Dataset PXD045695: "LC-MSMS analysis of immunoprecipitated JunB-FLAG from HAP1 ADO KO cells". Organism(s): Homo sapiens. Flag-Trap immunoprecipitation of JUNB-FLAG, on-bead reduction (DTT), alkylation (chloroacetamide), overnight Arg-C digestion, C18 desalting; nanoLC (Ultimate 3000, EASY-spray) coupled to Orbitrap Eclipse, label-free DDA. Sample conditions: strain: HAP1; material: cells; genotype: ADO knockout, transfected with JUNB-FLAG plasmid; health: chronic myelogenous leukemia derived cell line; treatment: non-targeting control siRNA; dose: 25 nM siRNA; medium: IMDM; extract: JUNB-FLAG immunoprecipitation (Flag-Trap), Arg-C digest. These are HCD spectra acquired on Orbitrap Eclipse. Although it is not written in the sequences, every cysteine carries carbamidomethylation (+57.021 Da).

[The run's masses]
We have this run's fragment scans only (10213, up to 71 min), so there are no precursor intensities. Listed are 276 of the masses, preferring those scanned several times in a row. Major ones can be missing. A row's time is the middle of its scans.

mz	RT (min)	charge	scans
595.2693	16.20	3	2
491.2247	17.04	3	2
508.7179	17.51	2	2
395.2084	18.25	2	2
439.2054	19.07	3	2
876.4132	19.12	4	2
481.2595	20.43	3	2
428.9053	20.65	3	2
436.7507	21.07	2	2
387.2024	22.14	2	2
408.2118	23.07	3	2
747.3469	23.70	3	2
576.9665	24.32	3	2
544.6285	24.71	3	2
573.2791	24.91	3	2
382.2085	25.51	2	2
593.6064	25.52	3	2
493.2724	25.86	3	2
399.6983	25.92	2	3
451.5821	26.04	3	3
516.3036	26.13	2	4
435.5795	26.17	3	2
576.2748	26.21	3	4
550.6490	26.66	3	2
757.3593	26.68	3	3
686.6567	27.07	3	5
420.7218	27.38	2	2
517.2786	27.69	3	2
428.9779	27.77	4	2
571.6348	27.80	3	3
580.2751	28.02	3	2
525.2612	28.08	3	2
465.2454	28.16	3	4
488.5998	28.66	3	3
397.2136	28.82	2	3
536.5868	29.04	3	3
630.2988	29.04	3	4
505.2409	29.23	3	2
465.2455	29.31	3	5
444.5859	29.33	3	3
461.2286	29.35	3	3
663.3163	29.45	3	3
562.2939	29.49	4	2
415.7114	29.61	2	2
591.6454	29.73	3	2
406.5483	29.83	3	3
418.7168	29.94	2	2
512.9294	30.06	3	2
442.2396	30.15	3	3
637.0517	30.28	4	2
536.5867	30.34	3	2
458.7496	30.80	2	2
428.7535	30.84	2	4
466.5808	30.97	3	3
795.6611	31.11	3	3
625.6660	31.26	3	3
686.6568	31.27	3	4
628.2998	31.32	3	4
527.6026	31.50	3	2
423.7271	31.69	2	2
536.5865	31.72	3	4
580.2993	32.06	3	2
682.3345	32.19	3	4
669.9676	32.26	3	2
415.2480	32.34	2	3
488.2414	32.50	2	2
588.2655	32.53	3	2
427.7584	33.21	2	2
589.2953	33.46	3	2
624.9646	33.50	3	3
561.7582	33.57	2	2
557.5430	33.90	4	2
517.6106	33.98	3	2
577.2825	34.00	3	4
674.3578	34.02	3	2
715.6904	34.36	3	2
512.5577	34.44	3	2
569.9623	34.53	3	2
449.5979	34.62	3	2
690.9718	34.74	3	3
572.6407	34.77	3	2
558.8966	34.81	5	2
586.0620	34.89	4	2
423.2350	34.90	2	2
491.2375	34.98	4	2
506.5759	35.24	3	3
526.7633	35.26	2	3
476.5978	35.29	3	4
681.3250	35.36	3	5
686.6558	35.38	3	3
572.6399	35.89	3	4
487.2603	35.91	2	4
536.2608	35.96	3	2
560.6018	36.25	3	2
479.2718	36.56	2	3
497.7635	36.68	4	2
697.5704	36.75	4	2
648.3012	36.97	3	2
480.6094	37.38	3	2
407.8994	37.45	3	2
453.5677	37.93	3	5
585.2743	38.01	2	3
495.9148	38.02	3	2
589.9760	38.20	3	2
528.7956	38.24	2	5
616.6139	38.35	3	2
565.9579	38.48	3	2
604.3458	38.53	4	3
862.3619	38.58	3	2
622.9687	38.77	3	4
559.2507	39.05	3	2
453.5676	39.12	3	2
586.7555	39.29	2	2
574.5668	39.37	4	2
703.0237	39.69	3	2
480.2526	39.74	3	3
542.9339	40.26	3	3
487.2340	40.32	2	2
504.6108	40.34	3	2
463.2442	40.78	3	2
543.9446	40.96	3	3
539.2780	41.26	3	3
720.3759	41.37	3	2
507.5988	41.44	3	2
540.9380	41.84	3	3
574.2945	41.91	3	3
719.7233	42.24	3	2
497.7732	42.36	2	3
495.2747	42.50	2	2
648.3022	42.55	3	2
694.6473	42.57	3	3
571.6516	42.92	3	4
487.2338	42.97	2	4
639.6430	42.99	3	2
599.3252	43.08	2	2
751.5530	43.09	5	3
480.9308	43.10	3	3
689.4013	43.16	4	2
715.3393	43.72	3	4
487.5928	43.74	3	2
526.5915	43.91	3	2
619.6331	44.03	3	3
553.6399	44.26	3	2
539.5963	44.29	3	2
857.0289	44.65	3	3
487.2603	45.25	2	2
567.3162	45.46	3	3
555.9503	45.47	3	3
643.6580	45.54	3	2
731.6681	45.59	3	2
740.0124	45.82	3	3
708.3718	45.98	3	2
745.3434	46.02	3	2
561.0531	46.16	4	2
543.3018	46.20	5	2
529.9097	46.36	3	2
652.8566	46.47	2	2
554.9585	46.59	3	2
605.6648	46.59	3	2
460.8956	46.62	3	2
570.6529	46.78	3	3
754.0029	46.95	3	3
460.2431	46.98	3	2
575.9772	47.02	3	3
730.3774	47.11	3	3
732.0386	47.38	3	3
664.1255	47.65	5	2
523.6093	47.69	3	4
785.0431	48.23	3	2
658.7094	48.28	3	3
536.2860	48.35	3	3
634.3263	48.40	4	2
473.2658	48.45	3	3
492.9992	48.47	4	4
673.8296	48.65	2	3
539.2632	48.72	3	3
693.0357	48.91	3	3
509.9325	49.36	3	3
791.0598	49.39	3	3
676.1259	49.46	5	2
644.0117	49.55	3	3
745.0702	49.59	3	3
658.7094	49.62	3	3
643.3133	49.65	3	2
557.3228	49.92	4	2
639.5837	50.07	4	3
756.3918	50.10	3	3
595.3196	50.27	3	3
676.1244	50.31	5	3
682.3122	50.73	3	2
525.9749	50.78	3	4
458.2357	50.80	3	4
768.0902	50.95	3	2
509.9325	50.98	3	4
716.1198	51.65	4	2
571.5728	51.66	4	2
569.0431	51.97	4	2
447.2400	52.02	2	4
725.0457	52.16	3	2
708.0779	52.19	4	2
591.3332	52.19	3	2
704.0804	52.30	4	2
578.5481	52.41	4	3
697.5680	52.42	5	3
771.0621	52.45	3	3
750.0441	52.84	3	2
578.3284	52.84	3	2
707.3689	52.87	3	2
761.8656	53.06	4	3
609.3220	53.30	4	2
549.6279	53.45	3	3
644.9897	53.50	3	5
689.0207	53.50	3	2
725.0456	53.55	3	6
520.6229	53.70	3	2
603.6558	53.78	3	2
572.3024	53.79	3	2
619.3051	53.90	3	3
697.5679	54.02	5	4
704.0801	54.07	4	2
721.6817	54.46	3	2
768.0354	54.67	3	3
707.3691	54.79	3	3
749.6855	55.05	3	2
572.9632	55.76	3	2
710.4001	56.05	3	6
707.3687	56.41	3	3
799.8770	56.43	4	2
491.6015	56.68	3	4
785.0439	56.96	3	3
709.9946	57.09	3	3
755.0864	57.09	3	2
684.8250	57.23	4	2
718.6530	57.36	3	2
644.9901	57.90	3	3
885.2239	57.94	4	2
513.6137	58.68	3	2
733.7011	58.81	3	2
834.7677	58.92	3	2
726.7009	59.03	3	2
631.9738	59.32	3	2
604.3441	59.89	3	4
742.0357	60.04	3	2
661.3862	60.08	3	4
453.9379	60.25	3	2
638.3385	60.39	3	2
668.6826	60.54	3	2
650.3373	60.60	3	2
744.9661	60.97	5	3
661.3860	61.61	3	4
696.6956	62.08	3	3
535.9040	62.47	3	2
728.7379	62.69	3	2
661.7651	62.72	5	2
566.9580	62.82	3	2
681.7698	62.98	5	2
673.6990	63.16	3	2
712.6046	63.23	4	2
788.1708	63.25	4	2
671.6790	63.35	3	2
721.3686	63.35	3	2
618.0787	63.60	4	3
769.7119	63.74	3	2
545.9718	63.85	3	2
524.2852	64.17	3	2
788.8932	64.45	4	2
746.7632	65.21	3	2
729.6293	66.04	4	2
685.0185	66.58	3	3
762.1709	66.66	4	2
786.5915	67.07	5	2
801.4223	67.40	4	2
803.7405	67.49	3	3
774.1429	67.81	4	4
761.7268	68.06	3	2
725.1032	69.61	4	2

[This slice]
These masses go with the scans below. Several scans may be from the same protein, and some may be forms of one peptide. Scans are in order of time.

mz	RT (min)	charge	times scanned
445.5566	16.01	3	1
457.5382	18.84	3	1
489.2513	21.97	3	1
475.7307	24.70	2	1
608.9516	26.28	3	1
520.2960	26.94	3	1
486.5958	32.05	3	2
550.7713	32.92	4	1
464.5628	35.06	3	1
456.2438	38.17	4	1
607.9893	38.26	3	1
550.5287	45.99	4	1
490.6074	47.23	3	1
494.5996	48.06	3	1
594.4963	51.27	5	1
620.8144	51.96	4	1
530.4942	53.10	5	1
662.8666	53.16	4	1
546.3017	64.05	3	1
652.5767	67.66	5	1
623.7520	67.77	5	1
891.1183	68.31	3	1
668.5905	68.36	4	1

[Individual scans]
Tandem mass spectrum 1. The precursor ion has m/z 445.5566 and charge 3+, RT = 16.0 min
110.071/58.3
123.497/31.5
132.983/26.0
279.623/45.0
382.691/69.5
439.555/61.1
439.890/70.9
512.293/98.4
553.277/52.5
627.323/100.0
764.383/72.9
Ion assignments:
512.293,y4
627.323,y5 +D
764.383,y6 +H
382.691,y6^2
553.277,b5-H2O
439.555,precursor-H2O^3
110.071,Imm-H
439.890,precursor-H2O^3+i
Possible identities:
1. QQSQVHDTHVR, probability 90%
From: Cysteine-rich secretory protein LCCL domain-containing 1 (CRISPLD1, Q9H336)

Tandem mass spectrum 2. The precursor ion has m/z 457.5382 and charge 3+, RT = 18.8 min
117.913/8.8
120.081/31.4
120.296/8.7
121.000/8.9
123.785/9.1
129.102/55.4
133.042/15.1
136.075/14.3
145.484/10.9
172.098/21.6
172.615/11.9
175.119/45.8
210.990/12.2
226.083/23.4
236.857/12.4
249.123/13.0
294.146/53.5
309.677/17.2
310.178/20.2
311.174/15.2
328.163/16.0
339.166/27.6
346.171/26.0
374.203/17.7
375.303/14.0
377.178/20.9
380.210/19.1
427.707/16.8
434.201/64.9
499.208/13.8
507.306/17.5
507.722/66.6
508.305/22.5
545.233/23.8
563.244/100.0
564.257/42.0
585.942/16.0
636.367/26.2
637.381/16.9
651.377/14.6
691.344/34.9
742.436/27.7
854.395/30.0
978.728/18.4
Ion assignments:
175.119,y1 +R
377.178,y3 +SD
434.201,y4 +G
563.244,y5 +E
691.344,y6 +K
346.171,y6^2
854.395,y7 +Y
427.707,y7^2
507.722,y8^2 +C
564.257,y9^2 +L
545.233,y5-H2O
499.208,y8-NH3^2
226.083,b2-H2O
339.166,b3-H2O
133.042,Imm-C(cam)
136.075,Imm-Y
Possible identities:
1. ENLCYKEGSDR, probability 99%
From: Cysteine-rich secretory protein LCCL domain-containing 1 (CRISPLD1, Q9H336)

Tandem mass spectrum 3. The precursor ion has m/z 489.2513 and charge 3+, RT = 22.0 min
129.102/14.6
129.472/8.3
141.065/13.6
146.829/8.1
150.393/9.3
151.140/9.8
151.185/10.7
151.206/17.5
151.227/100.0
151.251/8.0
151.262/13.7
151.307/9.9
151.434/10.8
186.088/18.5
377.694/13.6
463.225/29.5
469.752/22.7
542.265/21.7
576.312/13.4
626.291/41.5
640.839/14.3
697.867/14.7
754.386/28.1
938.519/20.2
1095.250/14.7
Ion assignments:
463.225,y4
626.291,y5 +Y
754.386,y6 +K
377.694,y6^2
938.519,y8 +AL
469.752,y8^2
576.312,y10^2 +NV
640.839,y11^2 +E
697.867,y12^2 +N
186.088,b2 +AN
Possible identities:
1. ANENVALKYSSNR, probability 99%
From: Kinesin-like protein KIF14 (KIF14, Q15058)

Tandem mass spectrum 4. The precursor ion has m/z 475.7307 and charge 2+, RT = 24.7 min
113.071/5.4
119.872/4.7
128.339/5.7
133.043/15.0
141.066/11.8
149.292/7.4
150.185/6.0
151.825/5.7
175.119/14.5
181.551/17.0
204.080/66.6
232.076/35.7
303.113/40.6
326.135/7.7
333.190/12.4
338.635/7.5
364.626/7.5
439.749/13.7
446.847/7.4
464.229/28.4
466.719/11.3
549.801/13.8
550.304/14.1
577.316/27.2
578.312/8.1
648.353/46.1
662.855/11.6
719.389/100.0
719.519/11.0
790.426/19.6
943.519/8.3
Ion assignments:
175.119,y1 +R
333.190,y3 +AS
464.229,y4 +M
577.316,y5 +L
648.353,y6 +A
719.389,y7 +A
790.426,y8 +A
232.076,b2 +CA
303.113,b3 +A
133.043,a1
204.080,a2
Possible identities:
1. CAAALMASR, probability 99%
From: Leucine-rich repeat-containing protein 41 (LRRC41, Q15345)

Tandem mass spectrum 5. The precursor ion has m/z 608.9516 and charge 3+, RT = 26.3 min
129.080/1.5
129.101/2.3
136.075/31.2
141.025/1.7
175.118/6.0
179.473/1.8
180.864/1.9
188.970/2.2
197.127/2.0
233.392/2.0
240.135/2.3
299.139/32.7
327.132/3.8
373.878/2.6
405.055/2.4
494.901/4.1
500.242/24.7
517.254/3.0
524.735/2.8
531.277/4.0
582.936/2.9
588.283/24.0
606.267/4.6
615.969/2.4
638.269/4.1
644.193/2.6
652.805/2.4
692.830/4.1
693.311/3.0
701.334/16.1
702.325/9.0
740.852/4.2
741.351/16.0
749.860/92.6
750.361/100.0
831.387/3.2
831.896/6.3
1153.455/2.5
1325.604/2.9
Ion assignments:
175.118,y1 +R
652.805,y10^2
701.334,y11^2 +P
749.860,y12^2 +P
500.242,y12^3
831.387,y13^2 +Y
327.132,b2 +YY
740.852,y12-H2O^2
741.351,y12-NH3^2
299.139,a2
136.075,Imm-Y
750.361,y12^2+i
831.896,y13^2+i
Possible identities:
1. YYPPREEETNEIER, probability 90%
From: Cysteine-rich secretory protein LCCL domain-containing 1 (CRISPLD1, Q9H336)

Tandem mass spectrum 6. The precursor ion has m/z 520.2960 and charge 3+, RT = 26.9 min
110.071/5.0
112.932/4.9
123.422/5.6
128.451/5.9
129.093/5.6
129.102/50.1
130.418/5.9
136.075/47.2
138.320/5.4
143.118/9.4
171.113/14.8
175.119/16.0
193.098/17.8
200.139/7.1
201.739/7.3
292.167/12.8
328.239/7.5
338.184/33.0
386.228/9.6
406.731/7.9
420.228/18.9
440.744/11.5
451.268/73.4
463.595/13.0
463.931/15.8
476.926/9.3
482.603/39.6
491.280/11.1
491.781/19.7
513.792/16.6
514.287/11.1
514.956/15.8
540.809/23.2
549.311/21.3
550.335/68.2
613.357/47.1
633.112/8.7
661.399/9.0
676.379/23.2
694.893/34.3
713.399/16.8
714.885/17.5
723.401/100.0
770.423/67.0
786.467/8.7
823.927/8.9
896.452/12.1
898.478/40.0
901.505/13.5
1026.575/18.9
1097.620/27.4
Ion assignments:
175.119,y1 +R
338.184,y2 +Y
451.268,y3 +I
550.335,y4 +V
713.399,y5 +Y
770.423,y6 +G
898.478,y7 +Q
1026.575,y8 +K
513.792,y8^2
1097.620,y9 +A
549.311,y9^2
613.357,y10^2 +K
694.893,y11^2 +Y
463.595,y11^3
723.401,y12^2 +G
482.603,y12^3
171.113,b2 +LG
661.399,b6
714.885,y12-NH3^2
386.228,b7-H2O^2
143.118,a2
200.139,int. KA
292.167,int. YK
420.228,int. GYKA
136.075,Imm-Y
463.931,y11^3+i
Possible identities:
1. LGYKAKQGYVIYR, probability 99%
From: Large ribosomal subunit protein eL15 (RPL15, P61313)

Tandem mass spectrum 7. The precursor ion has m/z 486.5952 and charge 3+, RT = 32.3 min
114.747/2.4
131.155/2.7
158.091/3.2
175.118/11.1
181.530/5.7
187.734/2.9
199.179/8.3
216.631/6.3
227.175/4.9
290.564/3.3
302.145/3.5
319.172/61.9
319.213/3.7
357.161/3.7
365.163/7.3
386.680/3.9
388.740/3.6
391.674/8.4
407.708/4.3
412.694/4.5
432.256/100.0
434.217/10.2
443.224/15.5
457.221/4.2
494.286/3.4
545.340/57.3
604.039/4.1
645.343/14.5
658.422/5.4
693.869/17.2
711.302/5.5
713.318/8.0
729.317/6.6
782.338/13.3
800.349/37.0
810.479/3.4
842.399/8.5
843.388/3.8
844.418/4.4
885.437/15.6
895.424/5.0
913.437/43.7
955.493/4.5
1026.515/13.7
Ion assignments:
175.118,y1 +R
319.172,y3 +GS
432.256,y4 +L
216.631,y4^2
545.340,y5 +L
658.422,y6 +L
645.343,y12^2
693.869,y13^2 +P
713.318,b7
357.161,b7^2
800.349,b8 +S
913.437,b9 +L
457.221,b9^2
1026.515,b10 +L
158.091,y1-NH3
302.145,y3-NH3
782.338,b8-H2O
391.674,b8-H2O^2
895.424,b9-H2O
885.437,a9
199.179,int. LL-CO
227.175,int. LL
Possible identities:
1. APSRDEGSLLLGSR, probability 99%
From: Leucine-rich repeat-containing protein 41 (LRRC41, Q15345)

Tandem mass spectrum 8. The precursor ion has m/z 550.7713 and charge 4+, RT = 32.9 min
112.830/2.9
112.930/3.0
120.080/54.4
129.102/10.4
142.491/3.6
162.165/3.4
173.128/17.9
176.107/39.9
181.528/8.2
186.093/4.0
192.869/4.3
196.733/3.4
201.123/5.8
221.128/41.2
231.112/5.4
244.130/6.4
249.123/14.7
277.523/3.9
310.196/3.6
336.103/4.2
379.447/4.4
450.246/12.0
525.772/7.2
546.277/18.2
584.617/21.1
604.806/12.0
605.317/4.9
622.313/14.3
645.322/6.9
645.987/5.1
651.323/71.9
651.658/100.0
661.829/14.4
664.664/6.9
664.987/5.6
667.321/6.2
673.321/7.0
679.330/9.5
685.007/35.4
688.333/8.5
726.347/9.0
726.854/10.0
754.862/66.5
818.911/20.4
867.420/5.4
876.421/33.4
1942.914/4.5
Ion assignments:
450.246,y3 +FQR
525.772,y8^2
604.806,y10^2 +GT
661.829,y11^2 +N
726.347,y12^2 +E
754.862,y13^2 +G
818.911,y14^2 +K
546.277,y14^3
876.421,y15^2 +D
584.617,y15^3
622.313,y16^3 +L
651.323,y17^3 +S
685.007,y18^3 +T
249.123,b2 +FT
867.420,y15-H2O^2
231.112,b2-H2O
667.321,b13-NH3^2
221.128,a2
173.128,int. SL-CO
201.123,int. SL
244.130,int. DK
120.080,Imm-F
651.658,y17^3+i
726.854,y12^2+i
Possible identities:
1. FTSLDKGENGTLSREDFQR, probability 99%
From: Calcineurin B homologous protein 1 (CHP1, Q99653)

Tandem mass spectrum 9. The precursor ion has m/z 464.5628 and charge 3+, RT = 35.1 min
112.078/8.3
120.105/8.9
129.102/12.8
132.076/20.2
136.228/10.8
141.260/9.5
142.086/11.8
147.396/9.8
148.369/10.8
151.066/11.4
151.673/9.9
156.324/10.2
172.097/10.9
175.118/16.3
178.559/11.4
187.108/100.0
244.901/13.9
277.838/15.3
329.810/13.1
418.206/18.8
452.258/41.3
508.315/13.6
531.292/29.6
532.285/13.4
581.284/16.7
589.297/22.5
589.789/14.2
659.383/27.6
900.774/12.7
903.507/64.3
Ion assignments:
175.118,y1 +R
418.206,y3 +QD
531.292,y4 +I
659.383,y5 +K
903.507,y7 +PF
452.258,y7^2
589.297,y9^2 +NC
187.108,a2
Possible identities:
1. DVNCPFKIQDR, probability 99%
From: RNA transcription, translation and transport factor protein (RTRAF, Q9Y224)

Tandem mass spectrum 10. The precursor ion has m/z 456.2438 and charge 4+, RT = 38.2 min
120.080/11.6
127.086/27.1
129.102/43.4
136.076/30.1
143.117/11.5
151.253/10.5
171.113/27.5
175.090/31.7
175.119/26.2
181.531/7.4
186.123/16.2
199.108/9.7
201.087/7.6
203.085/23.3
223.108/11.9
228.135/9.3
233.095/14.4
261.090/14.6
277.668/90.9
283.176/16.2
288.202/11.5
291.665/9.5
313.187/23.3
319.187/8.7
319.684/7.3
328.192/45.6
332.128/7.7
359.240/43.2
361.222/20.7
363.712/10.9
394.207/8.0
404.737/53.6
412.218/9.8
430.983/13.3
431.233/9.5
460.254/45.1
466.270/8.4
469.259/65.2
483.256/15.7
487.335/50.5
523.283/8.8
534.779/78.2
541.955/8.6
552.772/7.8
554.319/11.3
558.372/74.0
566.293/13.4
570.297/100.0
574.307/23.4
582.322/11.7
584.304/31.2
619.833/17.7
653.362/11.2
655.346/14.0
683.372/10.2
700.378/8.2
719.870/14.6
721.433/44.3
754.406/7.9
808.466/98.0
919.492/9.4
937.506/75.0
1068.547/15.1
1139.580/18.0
Ion assignments:
175.119,y1 +R
288.202,y2 +L
359.240,y3 +A
487.335,y4 +K
558.372,y5 +A
721.433,y6 +Y
361.222,y6^2
808.466,y7 +S
404.737,y7^2
937.506,y8 +E
469.259,y8^2
1068.547,y9 +M
534.779,y9^2
1139.580,y10 +A
570.297,y10^2
619.833,y11^2 +V
655.346,y12^2 +A
719.870,y13^2 +E
541.955,y15^3 +GK
574.307,y16^3 +P
430.983,y16^4
199.108,b2 +TP
584.304,b6
683.372,b7 +V
754.406,b8 +A
919.492,y8-H2O
460.254,y8-H2O^2
566.293,b6-H2O
171.113,a2
228.135,a3
175.090,int. AM-CO
186.123,int. GK
201.087,int. EA
203.085,int. AM
233.095,int. ME-CO
261.090,int. ME
283.176,int. PGK
332.128,int. AME
412.218,int. PGKE
483.256,int. PGKEA
582.322,int. PGKEAV
136.076,Imm-Y
431.233,y16^4+i
Possible identities:
1. TPGKEAVAMESYAKALR, probability 99%
From: T-complex protein 1 subunit beta (CCT2, P78371)

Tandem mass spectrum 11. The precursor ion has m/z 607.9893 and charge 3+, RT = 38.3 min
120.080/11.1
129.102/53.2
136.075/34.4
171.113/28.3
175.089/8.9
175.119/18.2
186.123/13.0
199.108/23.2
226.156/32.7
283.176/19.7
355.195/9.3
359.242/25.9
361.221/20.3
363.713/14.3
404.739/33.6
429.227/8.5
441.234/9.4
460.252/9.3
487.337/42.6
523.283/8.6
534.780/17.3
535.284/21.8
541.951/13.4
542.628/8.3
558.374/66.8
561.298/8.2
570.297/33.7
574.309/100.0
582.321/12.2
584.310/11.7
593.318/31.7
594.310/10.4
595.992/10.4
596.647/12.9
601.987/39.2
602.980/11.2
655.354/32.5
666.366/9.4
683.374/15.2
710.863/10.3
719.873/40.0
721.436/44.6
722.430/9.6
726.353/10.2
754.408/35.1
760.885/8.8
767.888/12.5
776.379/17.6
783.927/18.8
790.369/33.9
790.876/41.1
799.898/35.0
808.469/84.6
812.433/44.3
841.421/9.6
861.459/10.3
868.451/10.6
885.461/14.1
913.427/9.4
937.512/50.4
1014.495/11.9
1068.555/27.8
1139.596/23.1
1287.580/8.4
Same neutral mass as scan 10, at another charge and at about the same time. Shared peaks include scan 10's y8, y9, y9^2, y10, y10^2, y12^2, y13^2 and y16^3.
Ion assignments:
175.119,y1 +R
359.242,y3 +AL
487.337,y4 +K
558.374,y5 +A
721.436,y6 +Y
361.221,y6^2
808.469,y7 +S
404.739,y7^2
937.512,y8 +E
1068.555,y9 +M
534.780,y9^2
1139.596,y10 +A
570.297,y10^2
655.354,y12^2 +AV
719.873,y13^2 +E
783.927,y14^2 +K
812.433,y15^2 +G
574.309,y16^3 +P
199.108,b2 +TP
584.310,b6
683.374,b7 +V
754.408,b8 +A
885.461,b9 +M
1014.495,b10 +E
767.888,b15^2
460.252,y8-H2O^2
561.298,y10-H2O^2
710.863,y13-H2O^2
171.113,a2
601.987,precursor-H2O^3
186.123,int. GK
283.176,int. PGK
136.075,Imm-Y
535.284,y9^2+i
Possible identities:
1. TPGKEAVAMESYAKALR, probability 99%
From: T-complex protein 1 subunit beta (CCT2, P78371)

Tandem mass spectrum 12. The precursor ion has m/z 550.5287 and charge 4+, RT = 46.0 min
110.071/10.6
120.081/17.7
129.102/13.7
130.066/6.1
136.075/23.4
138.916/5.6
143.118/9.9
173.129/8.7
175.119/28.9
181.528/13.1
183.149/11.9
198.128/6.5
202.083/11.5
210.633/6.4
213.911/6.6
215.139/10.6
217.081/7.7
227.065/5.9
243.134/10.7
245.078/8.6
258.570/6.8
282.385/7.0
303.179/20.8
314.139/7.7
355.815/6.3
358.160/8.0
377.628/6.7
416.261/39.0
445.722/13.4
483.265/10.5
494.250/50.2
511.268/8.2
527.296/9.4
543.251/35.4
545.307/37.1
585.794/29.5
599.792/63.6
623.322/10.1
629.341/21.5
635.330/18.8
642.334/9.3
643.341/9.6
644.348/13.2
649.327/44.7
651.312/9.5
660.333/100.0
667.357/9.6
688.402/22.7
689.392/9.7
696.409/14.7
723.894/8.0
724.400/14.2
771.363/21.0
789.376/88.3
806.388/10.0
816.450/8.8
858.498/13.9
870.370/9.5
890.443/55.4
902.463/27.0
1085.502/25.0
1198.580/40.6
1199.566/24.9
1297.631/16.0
Ion assignments:
175.119,y1 +R
303.179,y2 +Q
416.261,y3 +L
545.307,y4 +E
660.333,y5 +D
789.376,y6 +E
902.463,y7 +L
629.341,b5
1085.502,b9
543.251,b9^2
1198.580,b10 +L
599.792,b10^2
649.327,b11^2 +V
527.296,y4-H2O
771.363,y6-H2O
215.139,int. EL-CO
217.081,int. DE-CO
227.065,int. DE-H2O
243.134,int. EL
245.078,int. DE
358.160,int. DEL
511.268,int. YIHP
110.071,Imm-H
136.075,Imm-Y
Possible identities:
1. SKYIHPDDELVLEDELQR, probability 99%
From: DNA polymerase delta subunit 2 (POLD2, P49005)

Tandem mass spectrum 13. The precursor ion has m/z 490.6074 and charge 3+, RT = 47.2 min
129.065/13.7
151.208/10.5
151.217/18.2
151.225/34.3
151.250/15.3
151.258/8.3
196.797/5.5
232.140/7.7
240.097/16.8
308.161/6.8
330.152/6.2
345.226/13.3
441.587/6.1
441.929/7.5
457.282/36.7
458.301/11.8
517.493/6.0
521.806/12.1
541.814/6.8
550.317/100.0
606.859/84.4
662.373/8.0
Ion assignments:
232.140,y2 +GR
345.226,y3 +L
457.282,y8^2
521.806,y9^2 +E
550.317,y10^2 +G
606.859,y11^2 +L
662.373,y12-NH3^2
240.097,b2-H2O
Possible identities:
1. EQLGEARDLLLGR, probability 99%
From: Serine/threonine-protein kinase 11-interacting protein (STK11IP, Q8N1F8)

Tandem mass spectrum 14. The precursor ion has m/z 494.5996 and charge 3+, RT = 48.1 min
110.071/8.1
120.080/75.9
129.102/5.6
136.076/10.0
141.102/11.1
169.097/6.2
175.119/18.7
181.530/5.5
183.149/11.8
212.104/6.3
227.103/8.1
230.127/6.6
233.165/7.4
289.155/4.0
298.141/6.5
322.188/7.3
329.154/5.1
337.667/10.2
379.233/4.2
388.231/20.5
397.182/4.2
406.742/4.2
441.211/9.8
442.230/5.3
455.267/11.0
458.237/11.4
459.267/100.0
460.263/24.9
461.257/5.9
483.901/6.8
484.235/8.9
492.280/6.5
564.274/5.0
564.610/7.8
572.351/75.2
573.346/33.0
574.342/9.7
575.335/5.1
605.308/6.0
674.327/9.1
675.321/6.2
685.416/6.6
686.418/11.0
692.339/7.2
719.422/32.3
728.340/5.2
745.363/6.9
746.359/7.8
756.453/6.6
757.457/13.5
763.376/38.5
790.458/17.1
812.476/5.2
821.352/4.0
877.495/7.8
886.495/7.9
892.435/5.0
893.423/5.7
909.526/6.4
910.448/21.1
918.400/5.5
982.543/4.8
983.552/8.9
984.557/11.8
Ion assignments:
175.119,y1 +R
388.231,y3 +NV
459.267,y4 +A
572.351,y5 +L
719.422,y6 +F
790.458,y7 +A
877.495,y8 +S
458.237,b4
605.308,b5 +F
692.339,b6 +S
763.376,b7 +A
910.448,b8 +F
441.211,b4-NH3
674.327,b6-H2O
675.321,b6-NH3
337.667,b6-H2O^2
745.363,b7-H2O
746.359,b7-NH3
892.435,b8-H2O
893.423,b8-NH3
120.080,Imm-F
Possible identities:
1. KTNNFSAFLANVR, probability 99%
From: Kinetochore protein Spc25 (SPC25, Q9HBM1)

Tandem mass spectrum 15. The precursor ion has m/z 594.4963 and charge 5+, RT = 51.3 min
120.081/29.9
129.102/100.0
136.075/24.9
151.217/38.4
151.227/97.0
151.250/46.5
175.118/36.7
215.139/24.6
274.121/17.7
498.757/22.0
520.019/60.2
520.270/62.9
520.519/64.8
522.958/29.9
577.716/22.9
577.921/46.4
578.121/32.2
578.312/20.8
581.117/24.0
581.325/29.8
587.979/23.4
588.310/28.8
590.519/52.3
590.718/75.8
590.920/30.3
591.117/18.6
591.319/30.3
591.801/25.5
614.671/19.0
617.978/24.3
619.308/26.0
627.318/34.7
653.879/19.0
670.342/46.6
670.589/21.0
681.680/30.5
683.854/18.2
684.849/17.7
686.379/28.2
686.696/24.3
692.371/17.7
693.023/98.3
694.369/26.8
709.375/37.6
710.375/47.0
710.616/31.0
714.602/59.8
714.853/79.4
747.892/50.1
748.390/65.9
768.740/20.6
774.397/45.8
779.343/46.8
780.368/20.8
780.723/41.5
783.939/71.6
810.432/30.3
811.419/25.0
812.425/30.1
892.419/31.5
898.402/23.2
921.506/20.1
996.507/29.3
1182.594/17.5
Ion assignments:
175.118,y1 +R
709.375,y5
810.432,y6 +T
996.507,y7 +W
498.757,y7^2
1182.594,y8 +W
591.801,y8^2
747.892,y11^2 +PSK
617.978,y14^3 +NDK
693.023,y16^3 +PQ
274.121,b2 +LC
892.419,b7
120.081,Imm-F
748.390,y11^2+i
Possible identities:
1. LCEKVFDPQNDKPSKWWTCFVKR, probability 90%
From: Actin-related protein 2/3 complex subunit 3 (ARPC3, O15145)

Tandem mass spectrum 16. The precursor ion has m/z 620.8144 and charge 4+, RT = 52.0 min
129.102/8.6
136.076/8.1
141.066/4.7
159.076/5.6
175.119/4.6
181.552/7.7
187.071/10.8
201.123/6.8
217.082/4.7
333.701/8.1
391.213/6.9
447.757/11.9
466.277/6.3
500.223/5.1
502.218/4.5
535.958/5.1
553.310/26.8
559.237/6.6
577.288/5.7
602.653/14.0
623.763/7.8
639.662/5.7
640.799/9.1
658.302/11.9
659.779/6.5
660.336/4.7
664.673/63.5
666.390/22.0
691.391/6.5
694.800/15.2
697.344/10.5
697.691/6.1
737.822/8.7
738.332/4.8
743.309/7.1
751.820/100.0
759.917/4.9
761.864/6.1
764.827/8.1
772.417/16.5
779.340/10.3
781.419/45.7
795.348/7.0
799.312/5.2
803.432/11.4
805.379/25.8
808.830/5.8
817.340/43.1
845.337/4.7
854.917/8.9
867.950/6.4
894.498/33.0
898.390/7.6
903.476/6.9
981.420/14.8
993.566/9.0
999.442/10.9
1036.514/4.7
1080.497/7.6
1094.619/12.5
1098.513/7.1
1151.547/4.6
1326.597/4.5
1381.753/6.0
Ion assignments:
175.119,y1 +R
577.288,y5
1036.514,y9
1151.547,y10 +D
640.799,y11^2 +E
697.344,y12^2 +L
761.864,y13^2 +E
805.379,y14^2 +S
854.917,y15^2 +V
772.417,b7
Possible identities:
1. NKESSLLVSELEDTTEKTAETR, probability 90%
From: Kinesin-like protein KIF14 (KIF14, Q15058)

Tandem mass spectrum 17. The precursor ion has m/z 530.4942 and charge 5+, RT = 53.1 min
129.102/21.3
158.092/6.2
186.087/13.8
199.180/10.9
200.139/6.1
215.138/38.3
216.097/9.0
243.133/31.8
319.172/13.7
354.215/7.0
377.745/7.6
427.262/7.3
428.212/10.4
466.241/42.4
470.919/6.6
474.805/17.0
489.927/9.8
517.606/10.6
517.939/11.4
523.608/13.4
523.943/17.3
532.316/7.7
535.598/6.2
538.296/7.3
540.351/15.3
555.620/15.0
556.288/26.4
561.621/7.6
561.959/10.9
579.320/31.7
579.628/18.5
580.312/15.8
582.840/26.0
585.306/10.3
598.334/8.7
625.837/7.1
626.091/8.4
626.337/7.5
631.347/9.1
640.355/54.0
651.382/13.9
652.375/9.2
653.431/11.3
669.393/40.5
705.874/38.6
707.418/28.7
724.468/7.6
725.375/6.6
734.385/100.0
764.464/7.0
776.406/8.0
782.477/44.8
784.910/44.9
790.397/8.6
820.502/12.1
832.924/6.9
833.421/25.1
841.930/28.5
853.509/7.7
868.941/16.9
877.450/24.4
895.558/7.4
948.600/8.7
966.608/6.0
Ion assignments:
319.172,y3 +GSR
466.241,y4 +F
579.320,y5 +I
707.418,y6 +K
354.215,y6^2
820.502,y7 +I
948.600,y8 +K
474.805,y8^2
532.316,y9^2 +D
582.840,y10^2 +T
640.355,y11^2 +D
705.874,y12^2 +M
470.919,y12^3
734.385,y13^2 +G
489.927,y13^3
784.910,y14^2 +T
523.608,y14^3
841.930,y15^2 +N
561.621,y15^3
877.450,y16^2 +A
585.306,y16^3
243.133,b2 +IE
428.212,b4 +NA
669.393,b6 +KI
782.477,b7 +L
895.558,b8 +I
966.608,b9 +A
158.092,y1-NH3
631.347,y11-H2O^2
725.375,y13-H2O^2
832.924,y15-H2O^2
833.421,y15-NH3^2
868.941,y16-NH3^2
538.296,b5-H2O
651.382,b6-H2O
764.464,b7-H2O
215.138,a2
186.087,int. NA
200.139,int. AK
216.097,int. NT
523.943,y14^3+i
561.959,y15^3+i
Possible identities:
1. IENAKILIANTGMDTDKIKIFGSR, probability 99%
From: T-complex protein 1 subunit beta (CCT2, P78371)

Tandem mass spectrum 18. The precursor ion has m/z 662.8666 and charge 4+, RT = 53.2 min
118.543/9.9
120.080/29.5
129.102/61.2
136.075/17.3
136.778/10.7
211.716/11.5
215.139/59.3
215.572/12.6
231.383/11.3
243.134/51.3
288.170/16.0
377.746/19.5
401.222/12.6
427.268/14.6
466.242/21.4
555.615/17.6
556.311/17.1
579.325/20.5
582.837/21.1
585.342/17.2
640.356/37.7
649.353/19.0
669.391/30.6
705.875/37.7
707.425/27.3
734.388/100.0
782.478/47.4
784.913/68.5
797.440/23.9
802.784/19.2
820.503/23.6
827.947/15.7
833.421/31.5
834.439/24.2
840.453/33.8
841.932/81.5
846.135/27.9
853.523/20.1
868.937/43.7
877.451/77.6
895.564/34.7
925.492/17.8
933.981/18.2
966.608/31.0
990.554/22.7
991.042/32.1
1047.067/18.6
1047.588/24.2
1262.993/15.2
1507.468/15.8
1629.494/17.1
The same neutral mass as scan 17, at another charge and at about the same time. Recurring here: scan 17's y7, y10^2, y11^2, y12^2, y13^2, y14^2, y15^2 and y16^2.
Ion assignments:
466.242,y4
579.325,y5 +I
707.425,y6 +K
820.503,y7 +I
582.837,y10^2 +TDK
640.356,y11^2 +D
705.875,y12^2 +M
734.388,y13^2 +G
784.913,y14^2 +T
841.932,y15^2 +N
877.451,y16^2 +A
933.981,y17^2 +I
1047.067,y19^2 +IL
802.784,y22^3 +NAK
243.134,b2 +IE
556.311,b5 +NAK
669.391,b6 +I
782.478,b7 +L
895.564,b8 +I
966.608,b9 +A
833.421,y15-NH3^2
868.937,y16-NH3^2
925.492,y17-NH3^2
215.139,a2
427.268,int. NAKI
120.080,Imm-F
Possible identities:
1. IENAKILIANTGMDTDKIKIFGSR, probability 99%
From: T-complex protein 1 subunit beta (CCT2, P78371)

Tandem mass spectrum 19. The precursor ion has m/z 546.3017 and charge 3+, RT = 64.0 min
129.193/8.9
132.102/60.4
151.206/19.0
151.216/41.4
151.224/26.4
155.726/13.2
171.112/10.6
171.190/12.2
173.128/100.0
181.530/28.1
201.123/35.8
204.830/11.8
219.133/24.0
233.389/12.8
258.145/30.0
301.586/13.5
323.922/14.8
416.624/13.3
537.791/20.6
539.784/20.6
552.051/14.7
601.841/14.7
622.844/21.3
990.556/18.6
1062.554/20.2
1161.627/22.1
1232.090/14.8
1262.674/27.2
Ion assignments:
132.102,y1 +L
219.133,y2 +S
201.123,b2 +SL
539.784,b9^2
1262.674,b11 +LA
258.145,y3-H2O
622.844,b11-H2O^2
173.128,a2
171.112,int. AV
Possible identities:
1. SLTQSYLRELAVGSL, probability 90%
From: Nuclear pore complex protein Nup98-Nup96 (NUP98, P52948)

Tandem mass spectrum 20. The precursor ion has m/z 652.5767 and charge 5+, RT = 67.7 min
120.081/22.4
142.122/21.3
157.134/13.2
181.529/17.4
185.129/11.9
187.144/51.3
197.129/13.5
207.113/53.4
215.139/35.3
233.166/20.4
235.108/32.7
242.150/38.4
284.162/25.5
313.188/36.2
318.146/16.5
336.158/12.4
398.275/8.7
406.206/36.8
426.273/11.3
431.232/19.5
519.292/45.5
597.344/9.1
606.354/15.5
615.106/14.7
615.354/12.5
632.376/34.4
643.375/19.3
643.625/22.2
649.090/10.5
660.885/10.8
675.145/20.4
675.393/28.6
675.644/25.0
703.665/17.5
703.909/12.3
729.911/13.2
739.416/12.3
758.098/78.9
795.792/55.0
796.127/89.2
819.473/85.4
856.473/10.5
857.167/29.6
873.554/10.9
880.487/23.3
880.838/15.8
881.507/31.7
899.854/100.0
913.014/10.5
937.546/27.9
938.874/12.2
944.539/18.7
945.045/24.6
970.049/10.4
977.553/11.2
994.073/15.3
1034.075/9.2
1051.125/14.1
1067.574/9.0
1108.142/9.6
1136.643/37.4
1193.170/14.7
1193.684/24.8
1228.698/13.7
Ion assignments:
406.206,y4
519.292,y5 +L
632.376,y6 +L
873.554,y8 +KI
729.911,y14^2
880.487,y17^2 +STL
944.539,y18^2 +K
994.073,y19^2 +V
1108.142,y21^2 +DL
1136.643,y22^2 +G
758.098,y22^3
1193.170,y23^2 +I
795.792,y23^3
1228.698,y24^2 +A
819.473,y24^3
857.167,y25^3 +I
880.838,y26^3 +A
899.854,y27^3 +G
937.546,y28^3 +I
215.139,b2 +LT
615.354,y6-NH3
197.129,b2-H2O
284.162,b3-H2O
431.232,b4-H2O
187.144,a2
157.134,int. AI-CO
185.129,int. AI
207.113,int. SF-CO
235.108,int. SF
242.150,int. IGA
313.188,int. GAIA
318.146,int. TSF-H2O
336.158,int. TSF
120.081,Imm-F
796.127,y23^3+i
945.045,y18^2+i
Possible identities:
1. LTSFIGAIAIGDLVKSTLGPKGMDKILLSSGR, probability 99%
From: T-complex protein 1 subunit beta (CCT2, P78371)

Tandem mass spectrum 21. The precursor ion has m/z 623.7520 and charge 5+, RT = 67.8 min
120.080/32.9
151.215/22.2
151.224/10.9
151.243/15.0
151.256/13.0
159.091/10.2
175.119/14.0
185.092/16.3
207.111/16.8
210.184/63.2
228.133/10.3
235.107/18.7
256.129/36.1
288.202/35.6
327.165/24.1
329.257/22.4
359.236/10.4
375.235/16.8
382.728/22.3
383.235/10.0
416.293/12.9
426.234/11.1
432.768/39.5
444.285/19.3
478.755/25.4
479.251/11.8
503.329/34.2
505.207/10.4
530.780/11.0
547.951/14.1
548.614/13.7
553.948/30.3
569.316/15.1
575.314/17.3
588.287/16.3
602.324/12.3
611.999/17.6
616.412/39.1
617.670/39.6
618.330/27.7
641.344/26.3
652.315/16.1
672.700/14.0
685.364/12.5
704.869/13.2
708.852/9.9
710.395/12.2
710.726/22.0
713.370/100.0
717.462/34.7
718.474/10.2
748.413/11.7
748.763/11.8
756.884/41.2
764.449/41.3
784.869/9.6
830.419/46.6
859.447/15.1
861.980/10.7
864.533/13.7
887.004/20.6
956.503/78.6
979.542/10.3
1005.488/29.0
Ion assignments:
175.119,y1 +R
288.202,y2 +I
764.449,y6
382.728,y6^2
887.004,y15^2
672.700,y17^3 +QD
710.395,y18^3 +I
235.107,b2 +YA
575.314,b5 +VQL
207.111,a2
710.726,y18^3+i
Possible identities:
1. YAVQLINALIQDPAKELEDLIPKNHIR, probability 90%
From: Ankyrin repeat and KH domain-containing protein 1 (ANKHD1, Q8IWZ3)

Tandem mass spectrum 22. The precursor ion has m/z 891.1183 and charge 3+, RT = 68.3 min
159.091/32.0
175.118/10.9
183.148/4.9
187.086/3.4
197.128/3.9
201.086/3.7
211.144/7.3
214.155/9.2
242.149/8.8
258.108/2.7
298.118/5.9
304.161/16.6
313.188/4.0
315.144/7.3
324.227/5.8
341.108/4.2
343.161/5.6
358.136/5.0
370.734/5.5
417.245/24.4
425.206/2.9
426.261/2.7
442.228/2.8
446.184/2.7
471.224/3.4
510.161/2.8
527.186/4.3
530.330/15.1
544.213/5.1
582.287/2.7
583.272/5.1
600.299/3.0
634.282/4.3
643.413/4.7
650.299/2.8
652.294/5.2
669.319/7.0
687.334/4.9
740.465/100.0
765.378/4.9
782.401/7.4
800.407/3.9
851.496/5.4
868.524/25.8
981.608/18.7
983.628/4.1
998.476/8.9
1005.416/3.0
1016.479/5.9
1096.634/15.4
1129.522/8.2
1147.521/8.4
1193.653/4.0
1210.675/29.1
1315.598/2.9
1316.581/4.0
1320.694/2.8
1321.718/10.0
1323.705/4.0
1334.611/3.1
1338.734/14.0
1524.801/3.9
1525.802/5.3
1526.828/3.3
Ion assignments:
175.118,y1 +R
304.161,y2 +E
417.245,y3 +I
530.330,y4 +L
643.413,y5 +L
740.465,y6 +P
370.734,y6^2
868.524,y7 +Q
981.608,y8 +L
1096.634,y9 +D
1210.675,y10 +N
1338.734,y11 +Q
1524.801,y12 +W
242.149,b2 +QI
313.188,b3 +A
442.228,b4 +E
600.299,b6 +GT
687.334,b7 +S
800.407,b8 +I
1016.479,b10 +SE
1147.521,b11 +M
851.496,y7-NH3
1193.653,y10-NH3
1321.718,y11-NH3
425.206,b4-NH3
582.287,b6-H2O
583.272,b6-NH3
669.319,b7-H2O
782.401,b8-H2O
998.476,b10-H2O
1129.522,b11-H2O
1315.598,b12-H2O
1316.581,b12-NH3
214.155,a2
183.148,int. PL-CO
201.086,int. AE
211.144,int. PL
258.108,int. AEG
315.144,int. WQ
324.227,int. PLL
343.161,int. NDL
358.136,int. QND
446.184,int. MWQ
544.213,int. WQND
159.091,Imm-W
1525.802,y12+i
Possible identities:
1. QIAEGTSISEMWQNDLQPLLIER, probability 99%
From: Glutaminyl-peptide cyclotransferase (QPCT, Q16769)

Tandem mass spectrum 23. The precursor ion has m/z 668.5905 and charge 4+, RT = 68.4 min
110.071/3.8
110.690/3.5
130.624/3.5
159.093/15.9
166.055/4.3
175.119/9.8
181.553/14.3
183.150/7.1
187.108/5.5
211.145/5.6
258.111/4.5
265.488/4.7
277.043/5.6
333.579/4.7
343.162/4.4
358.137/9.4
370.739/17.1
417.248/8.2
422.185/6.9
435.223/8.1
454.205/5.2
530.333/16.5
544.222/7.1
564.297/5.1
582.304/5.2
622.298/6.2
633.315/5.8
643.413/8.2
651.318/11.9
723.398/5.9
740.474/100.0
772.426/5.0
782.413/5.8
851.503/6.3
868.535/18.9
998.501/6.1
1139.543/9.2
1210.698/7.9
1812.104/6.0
The same neutral mass as scan 22, at another charge and at about the same time. Shared peaks include scan 22's y1, y3, y4, y5, y6, y6^2, y7 and y10.
Ion assignments:
175.119,y1 +R
417.248,y3 +IE
530.333,y4 +L
643.413,y5 +L
740.474,y6 +P
370.739,y6^2
868.535,y7 +Q
1210.698,y10 +NDL
851.503,y7-NH3
582.304,b6-H2O
782.413,b8-H2O
998.501,b10-H2O
183.150,int. PL-CO
211.145,int. PL
258.111,int. AEG
343.162,int. NDL
358.137,int. QND
544.222,int. WQND
159.093,Imm-W
Possible identities:
1. QIAEGTSISEMWQNDLQPLLIER, probability 90%
From: Glutaminyl-peptide cyclotransferase (QPCT, Q16769)

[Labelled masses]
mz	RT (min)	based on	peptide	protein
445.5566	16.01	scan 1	QQSQVHDTHVR	CRISPLD1
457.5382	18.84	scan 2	ENLCYKEGSDR	CRISPLD1
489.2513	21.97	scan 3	ANENVALKYSSNR	KIF14
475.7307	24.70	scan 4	CAAALMASR	LRRC41
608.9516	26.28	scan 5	YYPPREEETNEIER	CRISPLD1
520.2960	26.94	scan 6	LGYKAKQGYVIYR	RPL15
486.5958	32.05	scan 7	APSRDEGSLLLGSR	LRRC41
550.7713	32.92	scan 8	FTSLDKGENGTLSREDFQR	CHP1
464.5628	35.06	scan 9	DVNCPFKIQDR	RTRAF
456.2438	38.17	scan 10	TPGKEAVAMESYAKALR	CCT2
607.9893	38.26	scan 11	TPGKEAVAMESYAKALR	CCT2
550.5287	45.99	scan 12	SKYIHPDDELVLEDELQR	POLD2
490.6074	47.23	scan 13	EQLGEARDLLLGR	STK11IP
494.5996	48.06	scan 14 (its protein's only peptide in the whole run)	KTNNFSAFLANVR	SPC25 (rests on one peptide)
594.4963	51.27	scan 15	LCEKVFDPQNDKPSKWWTCFVKR	ARPC3
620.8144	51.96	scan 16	NKESSLLVSELEDTTEKTAETR	KIF14
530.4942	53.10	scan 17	IENAKILIANTGMDTDKIKIFGSR	CCT2
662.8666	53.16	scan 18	IENAKILIANTGMDTDKIKIFGSR	CCT2
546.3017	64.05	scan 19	SLTQSYLRELAVGSL	NUP98
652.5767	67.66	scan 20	LTSFIGAIAIGDLVKSTLGPKGMDKILLSSGR	CCT2
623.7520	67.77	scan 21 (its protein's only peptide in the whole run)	YAVQLINALIQDPAKELEDLIPKNHIR	ANKHD1 (rests on one peptide)
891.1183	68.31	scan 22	QIAEGTSISEMWQNDLQPLLIER	QPCT
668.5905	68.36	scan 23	QIAEGTSISEMWQNDLQPLLIER	QPCT

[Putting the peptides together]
- Scans 1, 2 and 5: 3 peptides of Cysteine-rich secretory protein LCCL domain-containing 1 (CRISPLD1, Q9H336). These scans cover residues 237-272 of its 500 residues.
- Scans 3 and 16: 2 peptides of Kinesin-like protein KIF14 (KIF14, Q15058). These scans cover residues 97-118 and 206-218 of its 1648 residues.
- Scans 4 and 7: 2 peptides of Leucine-rich repeat-containing protein 41 (LRRC41, Q15345). These scans cover residues 274-287 and 297-305 of its 812 residues.
- Scans 10, 11, 17, 18 and 20: 3 peptides of T-complex protein 1 subunit beta (CCT2, P78371). These scans cover residues 26-57, 232-255 and 428-444 of its 535 residues.